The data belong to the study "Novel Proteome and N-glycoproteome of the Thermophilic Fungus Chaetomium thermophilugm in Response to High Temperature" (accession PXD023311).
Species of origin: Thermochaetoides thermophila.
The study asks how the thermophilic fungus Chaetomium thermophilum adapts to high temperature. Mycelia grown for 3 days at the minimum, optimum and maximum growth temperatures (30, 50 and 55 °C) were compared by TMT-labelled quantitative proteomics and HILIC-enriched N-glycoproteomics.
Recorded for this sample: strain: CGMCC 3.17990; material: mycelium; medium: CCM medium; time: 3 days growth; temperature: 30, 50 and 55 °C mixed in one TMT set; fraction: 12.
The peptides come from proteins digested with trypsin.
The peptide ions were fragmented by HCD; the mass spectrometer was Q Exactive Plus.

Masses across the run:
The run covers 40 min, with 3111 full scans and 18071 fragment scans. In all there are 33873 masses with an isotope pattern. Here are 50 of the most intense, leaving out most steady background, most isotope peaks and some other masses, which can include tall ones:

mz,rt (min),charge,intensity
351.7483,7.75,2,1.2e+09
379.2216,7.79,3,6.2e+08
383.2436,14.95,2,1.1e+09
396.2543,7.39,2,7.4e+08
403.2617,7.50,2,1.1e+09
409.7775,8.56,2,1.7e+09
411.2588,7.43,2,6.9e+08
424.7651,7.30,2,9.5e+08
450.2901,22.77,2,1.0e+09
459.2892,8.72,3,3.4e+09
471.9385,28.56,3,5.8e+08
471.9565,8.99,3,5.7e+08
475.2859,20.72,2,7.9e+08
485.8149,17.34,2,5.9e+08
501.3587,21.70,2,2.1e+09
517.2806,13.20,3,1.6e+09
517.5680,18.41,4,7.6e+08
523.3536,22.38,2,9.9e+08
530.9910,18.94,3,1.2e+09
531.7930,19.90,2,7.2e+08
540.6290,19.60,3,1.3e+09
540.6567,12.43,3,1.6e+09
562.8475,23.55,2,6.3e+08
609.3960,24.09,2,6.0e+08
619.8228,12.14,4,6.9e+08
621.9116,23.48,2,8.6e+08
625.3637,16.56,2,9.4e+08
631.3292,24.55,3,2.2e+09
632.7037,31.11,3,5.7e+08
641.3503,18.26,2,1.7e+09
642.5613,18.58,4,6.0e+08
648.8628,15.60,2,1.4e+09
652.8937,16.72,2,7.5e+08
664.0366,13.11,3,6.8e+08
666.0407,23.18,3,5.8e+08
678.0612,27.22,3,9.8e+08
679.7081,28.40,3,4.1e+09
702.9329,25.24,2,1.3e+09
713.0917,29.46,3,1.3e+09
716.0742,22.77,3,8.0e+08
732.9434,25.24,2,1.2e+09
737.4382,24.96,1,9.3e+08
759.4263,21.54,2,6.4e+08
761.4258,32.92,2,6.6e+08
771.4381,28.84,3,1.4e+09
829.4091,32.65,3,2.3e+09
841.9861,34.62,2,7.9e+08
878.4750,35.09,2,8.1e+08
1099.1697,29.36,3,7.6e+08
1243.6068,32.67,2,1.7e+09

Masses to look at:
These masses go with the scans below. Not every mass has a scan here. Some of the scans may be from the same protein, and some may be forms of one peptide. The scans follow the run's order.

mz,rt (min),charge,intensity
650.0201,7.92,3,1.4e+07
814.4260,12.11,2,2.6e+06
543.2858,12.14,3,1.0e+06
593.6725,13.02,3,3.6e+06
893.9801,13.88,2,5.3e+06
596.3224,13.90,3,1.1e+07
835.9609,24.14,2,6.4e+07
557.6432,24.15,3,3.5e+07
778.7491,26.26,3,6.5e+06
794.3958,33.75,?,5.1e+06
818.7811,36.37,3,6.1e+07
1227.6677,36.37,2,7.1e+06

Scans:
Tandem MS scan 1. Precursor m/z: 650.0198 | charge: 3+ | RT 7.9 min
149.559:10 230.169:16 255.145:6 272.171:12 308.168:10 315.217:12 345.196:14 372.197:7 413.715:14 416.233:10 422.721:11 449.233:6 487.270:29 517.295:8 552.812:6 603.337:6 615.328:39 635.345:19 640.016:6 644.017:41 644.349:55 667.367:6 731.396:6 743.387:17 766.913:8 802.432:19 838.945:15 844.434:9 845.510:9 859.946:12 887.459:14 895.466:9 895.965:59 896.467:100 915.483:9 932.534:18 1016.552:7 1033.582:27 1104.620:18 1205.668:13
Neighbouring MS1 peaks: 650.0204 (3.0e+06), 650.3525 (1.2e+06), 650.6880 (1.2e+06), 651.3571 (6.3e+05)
Annotation: 272.171 -> y2 +PR, 315.217 -> y3 2+ +K[TMT6plex], 845.510 -> y5 +SE, 932.534 -> y6 +S, 1033.582 -> y7 +T, 517.295 -> y7 2+, 1104.620 -> y8 +A, 552.812 -> y8 2+, 1205.668 -> y9 +T, 603.337 -> y9 2+, 667.367 -> y10 2+ +Q, 731.396 -> y11 2+ +Q, 766.913 -> y12 2+ +A, 802.432 -> y13 2+ +A, 345.196 -> b1 +[TMT6plex]-D, 416.233 -> b2 +A, 487.270 -> b3 +A, 615.328 -> b4 +Q, 743.387 -> b5 +Q, 844.434 -> b6 +T, 838.945 -> b12 2+, 255.145 -> y2-NH3, 1016.552 -> y7-NH3, 644.017 -> prec-H2O 3+, 644.349 -> prec-NH3 3+, 230.169 -> intact tag
Putative peptide: [TMT6plex]-DAAQQTATSSEK[TMT6plex]PR (confidence 99%)
From: Succinate dehydrogenase [ubiquinone] iron-sulfur subunit, mitochondrial (CTHT_0054850, G0SBU7, Chaetomium thermophilum)

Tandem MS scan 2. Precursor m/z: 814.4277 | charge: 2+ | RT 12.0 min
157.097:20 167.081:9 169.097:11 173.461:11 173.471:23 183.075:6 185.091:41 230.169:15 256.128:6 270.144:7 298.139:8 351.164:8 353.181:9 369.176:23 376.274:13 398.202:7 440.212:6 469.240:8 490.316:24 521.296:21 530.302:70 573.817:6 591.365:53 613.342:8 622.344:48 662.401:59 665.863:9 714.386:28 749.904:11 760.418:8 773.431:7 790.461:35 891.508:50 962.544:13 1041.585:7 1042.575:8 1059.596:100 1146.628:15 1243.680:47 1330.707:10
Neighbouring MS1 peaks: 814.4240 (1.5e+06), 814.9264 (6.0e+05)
Annotation: 376.274 -> y1 +K[TMT6plex], 490.316 -> y2 +N, 591.365 -> y3 +T, 662.401 -> y4 +A, 790.461 -> y5 +Q, 891.508 -> y6 +T, 962.544 -> y7 +A, 1059.596 -> y8 +P, 530.302 -> y8 2+, 1146.628 -> y9 +S, 573.817 -> y9 2+, 1243.680 -> y10 +P, 622.344 -> y10 2+, 1330.707 -> y11 +S, 665.863 -> y11 2+, 714.386 -> y12 2+ +P, 749.904 -> y13 2+ +A, 298.139 -> b3 +[Acetyl]-SAP, 773.431 -> y5-NH3, 1041.585 -> y8-H2O, 1042.575 -> y8-NH3, 521.296 -> y8-H2O 2+, 613.342 -> y10-H2O 2+, 183.075 -> b2-H2O, 270.144 -> a3, 157.097 -> int. PS-CO, 167.081 -> int. PS-H2O, 169.097 -> int. AP, 185.091 -> int. PS, 256.128 -> int. APS, 353.181 -> int. APSP, 369.176 -> int. PSPS, 398.202 -> int. PATQ, 469.240 -> int. PATQA, 230.169 -> intact tag
Putative peptide: [Acetyl]-SAPSPSPATQATNK[TMT6plex] (confidence 99%)
From: Cystathionine beta-lyase (CTHT_0034240, G0S655, Chaetomium thermophilum)

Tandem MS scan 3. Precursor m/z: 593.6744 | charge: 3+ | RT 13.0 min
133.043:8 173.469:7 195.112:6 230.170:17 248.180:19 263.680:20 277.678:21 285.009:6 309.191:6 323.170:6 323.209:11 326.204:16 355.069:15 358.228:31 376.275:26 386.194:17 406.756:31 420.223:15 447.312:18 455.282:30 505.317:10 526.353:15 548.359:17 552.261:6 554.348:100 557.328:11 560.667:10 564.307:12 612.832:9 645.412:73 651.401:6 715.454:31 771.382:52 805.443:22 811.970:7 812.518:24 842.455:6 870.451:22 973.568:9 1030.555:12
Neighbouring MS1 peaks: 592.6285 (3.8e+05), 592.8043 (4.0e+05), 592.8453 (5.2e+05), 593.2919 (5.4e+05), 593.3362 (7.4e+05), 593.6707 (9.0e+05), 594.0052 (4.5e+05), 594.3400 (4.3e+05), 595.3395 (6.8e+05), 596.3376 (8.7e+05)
Annotation: 376.275 -> y1 +K[TMT6plex], 447.312 -> y2 +A, 548.359 -> y3 +T, 645.412 -> y4 +P, 323.209 -> y4 2+, 805.443 -> y5 +C[Carbamidomethyl], 1030.555 -> y7 +PQ, 564.307 -> y8 2+ +P, 612.832 -> y9 2+ +P, 358.228 -> b1 +[TMT6plex]-Q, 455.282 -> b2 +P, 554.348 -> b3 +V, 651.401 -> b4 +P, 973.568 -> b7 +PPQ, 526.353 -> a3, 195.112 -> int. PP, 323.170 -> int. PPQ, 420.223 -> int. PPPQ, 133.043 -> immonium C(cam), 230.170 -> intact tag
Putative peptide: [TMT6plex]-QPVPPPQC[Carbamidomethyl]PTAK[TMT6plex] picked at isotope +1 (confidence 90%)

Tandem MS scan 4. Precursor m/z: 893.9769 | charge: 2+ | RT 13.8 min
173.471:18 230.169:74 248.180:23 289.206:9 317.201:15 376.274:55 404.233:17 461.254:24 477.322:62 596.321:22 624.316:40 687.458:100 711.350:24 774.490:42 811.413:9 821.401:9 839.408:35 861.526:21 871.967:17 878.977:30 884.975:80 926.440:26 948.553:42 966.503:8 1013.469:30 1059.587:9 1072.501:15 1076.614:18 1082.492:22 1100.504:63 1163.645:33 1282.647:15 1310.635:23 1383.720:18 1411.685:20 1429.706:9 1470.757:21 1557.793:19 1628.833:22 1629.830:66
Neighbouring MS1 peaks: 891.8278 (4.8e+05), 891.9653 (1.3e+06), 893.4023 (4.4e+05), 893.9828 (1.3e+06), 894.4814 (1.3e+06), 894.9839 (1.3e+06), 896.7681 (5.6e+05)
Annotation: 376.274 -> y1 +K[TMT6plex], 477.322 -> y2 +T, 687.458 -> y4 +PI, 774.490 -> y5 +S, 861.526 -> y6 +S, 948.553 -> y7 +S, 1076.614 -> y8 +Q, 1163.645 -> y9 +S, 1383.720 -> y11 +GY, 1470.757 -> y12 +S, 317.201 -> b1 +[TMT6plex]-S, 404.233 -> b2 +S, 461.254 -> b3 +G, 624.316 -> b4 +Y, 711.350 -> b5 +S, 839.408 -> b6 +Q, 926.440 -> b7 +S, 1013.469 -> b8 +S, 1100.504 -> b9 +S, 1310.635 -> b11 +PI, 1411.685 -> b12 +T, 1059.587 -> y8-NH3, 821.401 -> b6-H2O, 1082.492 -> b9-H2O, 289.206 -> a1, 596.321 -> a4, 811.413 -> a6, 1072.501 -> a9, 1282.647 -> a11, 884.975 -> prec-H2O 2+, 230.169 -> intact tag
Putative peptide: [TMT6plex]-SSGYSQSSSPITK[TMT6plex] (confidence 99%)
From: ubiquitinyl hydrolase 1 (CTHT_0063590, G0SEF8, Chaetomium thermophilum)

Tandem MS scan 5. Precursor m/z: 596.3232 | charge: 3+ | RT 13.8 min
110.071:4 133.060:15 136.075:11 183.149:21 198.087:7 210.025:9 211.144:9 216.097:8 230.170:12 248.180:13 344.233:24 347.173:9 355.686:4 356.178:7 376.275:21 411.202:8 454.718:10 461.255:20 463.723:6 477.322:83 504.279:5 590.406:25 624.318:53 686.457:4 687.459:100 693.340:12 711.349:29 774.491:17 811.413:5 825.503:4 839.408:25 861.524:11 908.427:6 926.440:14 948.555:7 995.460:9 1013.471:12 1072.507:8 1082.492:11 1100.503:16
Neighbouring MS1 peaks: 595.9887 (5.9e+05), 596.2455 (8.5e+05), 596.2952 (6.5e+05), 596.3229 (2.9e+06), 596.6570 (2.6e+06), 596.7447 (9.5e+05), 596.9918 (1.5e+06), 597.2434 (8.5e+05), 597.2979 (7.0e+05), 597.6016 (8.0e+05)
Same neutral mass as scan 4, in a different charge state and at about the same time. Shared peaks include scan 4's b8, b9, y1, y2, y4, y5, y6 and y7.
Annotation: 376.275 -> y1 +K[TMT6plex], 477.322 -> y2 +T, 590.406 -> y3 +I, 687.459 -> y4 +P, 344.233 -> y4 2+, 774.491 -> y5 +S, 861.524 -> y6 +S, 948.555 -> y7 +S, 461.255 -> b3 +[TMT6plex]-SSG, 624.318 -> b4 +Y, 711.349 -> b5 +S, 839.408 -> b6 +Q, 926.440 -> b7 +S, 1013.471 -> b8 +S, 1100.503 -> b9 +S, 693.340 -> b5-H2O, 908.427 -> b7-H2O, 995.460 -> b8-H2O, 1082.492 -> b9-H2O, 811.413 -> a6, 1072.507 -> a9, 183.149 -> int. PI-CO, 198.087 -> int. SQ-H2O, 211.144 -> int. PI, 216.097 -> int. SQ, 136.075 -> immonium Y, 230.170 -> intact tag
Putative peptide: [TMT6plex]-SSGYSQSSSPITK[TMT6plex] (confidence 99%)
From: ubiquitinyl hydrolase 1 (CTHT_0063590, G0SEF8, Chaetomium thermophilum)

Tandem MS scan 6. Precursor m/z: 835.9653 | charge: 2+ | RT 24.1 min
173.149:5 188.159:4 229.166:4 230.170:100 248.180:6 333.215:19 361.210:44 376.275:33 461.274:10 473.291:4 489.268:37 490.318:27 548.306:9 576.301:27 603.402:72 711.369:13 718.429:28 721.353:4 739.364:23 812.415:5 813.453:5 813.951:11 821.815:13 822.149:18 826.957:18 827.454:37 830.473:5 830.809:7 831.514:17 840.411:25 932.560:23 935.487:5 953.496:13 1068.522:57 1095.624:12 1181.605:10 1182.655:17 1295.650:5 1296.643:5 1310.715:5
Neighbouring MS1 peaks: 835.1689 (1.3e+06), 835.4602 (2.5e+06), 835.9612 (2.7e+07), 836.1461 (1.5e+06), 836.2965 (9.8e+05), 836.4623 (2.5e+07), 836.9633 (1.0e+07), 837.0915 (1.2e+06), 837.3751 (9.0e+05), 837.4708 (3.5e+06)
Annotation: 376.275 -> y1 +K[TMT6plex], 490.318 -> y2 +N, 603.402 -> y3 +L, 718.429 -> y4 +D, 831.514 -> y5 +L, 932.560 -> y6 +T, 1095.624 -> y7 +Y, 1182.655 -> y8 +S, 1310.715 -> y9 +Q, 361.210 -> b1 +[TMT6plex]-M, 489.268 -> b2 +Q, 576.301 -> b3 +S, 739.364 -> b4 +Y, 840.411 -> b5 +T, 953.496 -> b6 +L, 1068.522 -> b7 +D, 1181.605 -> b8 +L, 1295.650 -> b9 +N, 473.291 -> y2-NH3, 721.353 -> b4-H2O, 935.487 -> b6-H2O, 333.215 -> a1, 461.274 -> a2, 711.369 -> a4, 812.415 -> a5, 826.957 -> prec-H2O 2+, 827.454 -> prec-NH3 2+, 230.170 -> intact tag, 1296.643 -> b9 iso1
Putative peptide: [TMT6plex]-MQSYTLDLNK[TMT6plex] (confidence 99%)
From: Succinate dehydrogenase [ubiquinone] iron-sulfur subunit, mitochondrial (CTHT_0054850, G0SBU7, Chaetomium thermophilum)

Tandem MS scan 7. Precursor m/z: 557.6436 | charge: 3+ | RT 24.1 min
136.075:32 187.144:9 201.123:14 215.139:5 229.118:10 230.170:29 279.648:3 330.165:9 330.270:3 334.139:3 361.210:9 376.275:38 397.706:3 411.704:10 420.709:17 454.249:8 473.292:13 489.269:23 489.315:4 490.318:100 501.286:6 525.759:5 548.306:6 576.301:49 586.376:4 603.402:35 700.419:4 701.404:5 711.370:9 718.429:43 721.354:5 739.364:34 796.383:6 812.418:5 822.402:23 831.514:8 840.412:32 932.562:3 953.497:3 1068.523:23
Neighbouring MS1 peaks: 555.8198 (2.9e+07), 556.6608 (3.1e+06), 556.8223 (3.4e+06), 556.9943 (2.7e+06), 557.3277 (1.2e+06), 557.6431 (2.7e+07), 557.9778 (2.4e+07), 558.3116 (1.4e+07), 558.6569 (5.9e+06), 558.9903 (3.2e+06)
The same neutral mass as scan 6, in a different charge state and at about the same time. Shared peaks include that scan's b6, b7, y1, y2, y3, y4, y5 and y6.
Annotation: 376.275 -> y1 +K[TMT6plex], 490.318 -> y2 +N, 603.402 -> y3 +L, 718.429 -> y4 +D, 831.514 -> y5 +L, 932.562 -> y6 +T, 361.210 -> b1 +[TMT6plex]-M, 489.269 -> b2 +Q, 576.301 -> b3 +S, 739.364 -> b4 +Y, 840.412 -> b5 +T, 953.497 -> b6 +L, 1068.523 -> b7 +D, 473.292 -> y2-NH3, 586.376 -> y3-NH3, 700.419 -> y4-H2O, 701.404 -> y4-NH3, 721.354 -> b4-H2O, 822.402 -> b5-H2O, 711.370 -> a4, 812.418 -> a5, 187.144 -> int. TL-CO, 201.123 -> int. LD-CO, 215.139 -> int. TL, 229.118 -> int. LD, 330.165 -> int. TLD, 136.075 -> immonium Y, 230.170 -> intact tag
Putative peptide: [TMT6plex]-MQSYTLDLNK[TMT6plex] (confidence 99%)
From: Succinate dehydrogenase [ubiquinone] iron-sulfur subunit, mitochondrial (CTHT_0054850, G0SBU7, Chaetomium thermophilum)

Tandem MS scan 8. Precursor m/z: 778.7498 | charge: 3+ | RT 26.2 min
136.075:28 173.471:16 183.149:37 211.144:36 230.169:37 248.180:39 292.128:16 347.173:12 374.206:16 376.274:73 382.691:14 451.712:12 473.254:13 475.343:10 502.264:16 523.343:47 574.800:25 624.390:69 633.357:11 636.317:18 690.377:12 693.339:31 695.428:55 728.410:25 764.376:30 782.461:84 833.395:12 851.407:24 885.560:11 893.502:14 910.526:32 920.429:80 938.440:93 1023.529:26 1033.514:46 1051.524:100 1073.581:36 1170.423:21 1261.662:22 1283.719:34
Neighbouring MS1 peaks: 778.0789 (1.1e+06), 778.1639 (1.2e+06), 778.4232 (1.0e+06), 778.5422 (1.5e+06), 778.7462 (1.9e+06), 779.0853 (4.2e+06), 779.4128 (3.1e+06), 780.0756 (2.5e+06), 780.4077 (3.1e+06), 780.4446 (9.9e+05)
Annotation: 376.274 -> y1 +K[TMT6plex], 523.343 -> y2 +F, 624.390 -> y3 +T, 695.428 -> y4 +A, 782.461 -> y5 +S, 910.526 -> y6 +Q, 1073.581 -> y7 +Y, 1283.719 -> y9 +PI, 473.254 -> b2 +[TMT6plex]-DQ, 636.317 -> b3 +Y, 693.339 -> b4 +G, 764.376 -> b5 +A, 851.407 -> b6 +S, 938.440 -> b7 +S, 1051.524 -> b8 +I, 1261.662 -> b10 +PI, 633.357 -> y9-H2O 2+, 833.395 -> b6-H2O, 920.429 -> b7-H2O, 1033.514 -> b8-H2O, 1023.529 -> a8, 183.149 -> int. IP-CO, 211.144 -> int. IP, 292.128 -> int. QY, 374.206 -> int. PIY, 502.264 -> int. PIYQ, 136.075 -> immonium Y, 230.169 -> intact tag
Putative peptide: [TMT6plex]-DQYGASSIPIYQSATFK[TMT6plex] (confidence 99%)
From: Cystathionine beta-lyase (CTHT_0034240, G0S655, Chaetomium thermophilum)

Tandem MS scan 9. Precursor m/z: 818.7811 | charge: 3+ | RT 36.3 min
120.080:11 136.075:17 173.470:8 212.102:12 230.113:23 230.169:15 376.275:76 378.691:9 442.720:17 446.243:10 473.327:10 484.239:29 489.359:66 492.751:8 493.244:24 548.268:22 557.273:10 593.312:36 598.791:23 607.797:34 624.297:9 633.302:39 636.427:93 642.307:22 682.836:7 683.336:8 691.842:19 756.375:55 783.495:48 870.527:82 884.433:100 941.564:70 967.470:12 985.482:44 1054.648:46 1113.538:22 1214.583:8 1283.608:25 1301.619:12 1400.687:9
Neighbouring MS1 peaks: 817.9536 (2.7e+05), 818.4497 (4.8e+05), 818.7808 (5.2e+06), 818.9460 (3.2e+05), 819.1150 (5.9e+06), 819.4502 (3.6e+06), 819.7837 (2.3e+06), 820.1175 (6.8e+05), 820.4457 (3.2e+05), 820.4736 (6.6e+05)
Annotation: 376.275 -> y1 +K[TMT6plex], 489.359 -> y2 +L, 636.427 -> y3 +F, 783.495 -> y4 +F, 870.527 -> y5 +S, 941.564 -> y6 +A, 1054.648 -> y7 +I, 446.243 -> b2 +[TMT6plex]-TD, 593.312 -> b3 +F, 756.375 -> b4 +Y, 884.433 -> b5 +Q, 985.482 -> b6 +T, 1113.538 -> b7 +Q, 1214.583 -> b8 +T, 1301.619 -> b9 +S, 1400.687 -> b10 +V, 967.470 -> b6-H2O, 1283.608 -> b9-H2O, 212.102 -> int. QT-H2O, 230.113 -> int. QT, 120.080 -> immonium F, 136.075 -> immonium Y, 230.169 -> intact tag
Putative peptide: [TMT6plex]-TDFYQTQTSVIASFFLK[TMT6plex] (confidence 99%)
From: Uncharacterized protein (CTHT_0060070, G0SEX8, Chaetomium thermophilum)

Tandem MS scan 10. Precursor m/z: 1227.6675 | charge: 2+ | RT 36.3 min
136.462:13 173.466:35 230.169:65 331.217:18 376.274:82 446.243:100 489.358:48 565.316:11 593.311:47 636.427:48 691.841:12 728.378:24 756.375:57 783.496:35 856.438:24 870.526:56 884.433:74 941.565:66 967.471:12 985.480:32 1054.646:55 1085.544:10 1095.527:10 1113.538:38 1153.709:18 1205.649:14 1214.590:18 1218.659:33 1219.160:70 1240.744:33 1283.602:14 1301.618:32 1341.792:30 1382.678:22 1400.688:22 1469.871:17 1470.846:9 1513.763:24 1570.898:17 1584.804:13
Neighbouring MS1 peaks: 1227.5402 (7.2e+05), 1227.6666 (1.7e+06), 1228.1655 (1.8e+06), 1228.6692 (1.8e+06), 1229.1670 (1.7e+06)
The same neutral mass as scan 9, in a different charge state and at about the same time. Shared peaks include that scan's b10, y1, y2, y3, y4, y5, y6 and y7.
Annotation: 376.274 -> y1 +K[TMT6plex], 489.358 -> y2 +L, 636.427 -> y3 +F, 783.496 -> y4 +F, 870.526 -> y5 +S, 941.565 -> y6 +A, 1054.646 -> y7 +I, 1153.709 -> y8 +V, 1240.744 -> y9 +S, 1341.792 -> y10 +T, 1570.898 -> y12 +TQ, 331.217 -> b1 +[TMT6plex]-T, 446.243 -> b2 +D, 593.311 -> b3 +F, 756.375 -> b4 +Y, 884.433 -> b5 +Q, 985.480 -> b6 +T, 1113.538 -> b7 +Q, 1214.590 -> b8 +T, 1301.618 -> b9 +S, 1400.688 -> b10 +V, 1513.763 -> b11 +I, 1584.804 -> b12 +A, 967.471 -> b6-H2O, 1095.527 -> b7-H2O, 1283.602 -> b9-H2O, 1382.678 -> b10-H2O, 565.316 -> a3, 728.378 -> a4, 856.438 -> a5, 1085.544 -> a7, 1218.659 -> prec-H2O 2+, 1219.160 -> prec-NH3 2+, 230.169 -> intact tag
Putative peptide: [TMT6plex]-TDFYQTQTSVIASFFLK[TMT6plex] (confidence 99%)
From: Uncharacterized protein (CTHT_0060070, G0SEX8, Chaetomium thermophilum)

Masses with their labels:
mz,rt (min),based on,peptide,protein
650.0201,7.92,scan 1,[TMT6plex]-DAAQQTATSSEK[TMT6plex]PR,"Succinate dehydrogenase [ubiquinone] iron-sulfur subunit, mitochondrial (G0SBU7)"
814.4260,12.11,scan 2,[Acetyl]-SAPSPSPATQATNK[TMT6plex],Cystathionine beta-lyase (G0S655)
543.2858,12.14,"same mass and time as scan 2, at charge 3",[Acetyl]-SAPSPSPATQATNK[TMT6plex],Cystathionine beta-lyase (G0S655)
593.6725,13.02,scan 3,[TMT6plex]-QPVPPPQC[Carbamidomethyl]PTAK[TMT6plex] picked at isotope +1,-
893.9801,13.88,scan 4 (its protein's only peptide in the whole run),[TMT6plex]-SSGYSQSSSPITK[TMT6plex],ubiquitinyl hydrolase 1 (G0SEF8) (rests on one peptide)
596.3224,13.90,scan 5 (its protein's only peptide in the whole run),[TMT6plex]-SSGYSQSSSPITK[TMT6plex],ubiquitinyl hydrolase 1 (G0SEF8) (rests on one peptide)
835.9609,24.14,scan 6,[TMT6plex]-MQSYTLDLNK[TMT6plex],"Succinate dehydrogenase [ubiquinone] iron-sulfur subunit, mitochondrial (G0SBU7)"
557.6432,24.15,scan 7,[TMT6plex]-MQSYTLDLNK[TMT6plex],"Succinate dehydrogenase [ubiquinone] iron-sulfur subunit, mitochondrial (G0SBU7)"
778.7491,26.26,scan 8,[TMT6plex]-DQYGASSIPIYQSATFK[TMT6plex],Cystathionine beta-lyase (G0S655)
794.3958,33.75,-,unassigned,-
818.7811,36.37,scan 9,[TMT6plex]-TDFYQTQTSVIASFFLK[TMT6plex],Uncharacterized protein (G0SEX8)
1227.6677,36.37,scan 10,[TMT6plex]-TDFYQTQTSVIASFFLK[TMT6plex],Uncharacterized protein (G0SEX8)

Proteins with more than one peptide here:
- Scans 1, 6 and 7: 2 peptides of Succinate dehydrogenase [ubiquinone] iron-sulfur subunit, mitochondrial (CTHT_0054850, G0SBU7, Chaetomium thermophilum). These scans cover residues 41-54 and 74-83 of its 287 residues.
- Scans 2 and 8: 2 peptides of Cystathionine beta-lyase (CTHT_0034240, G0S655, Chaetomium thermophilum). These scans cover residues 2-15 and 56-72 of its 433 residues.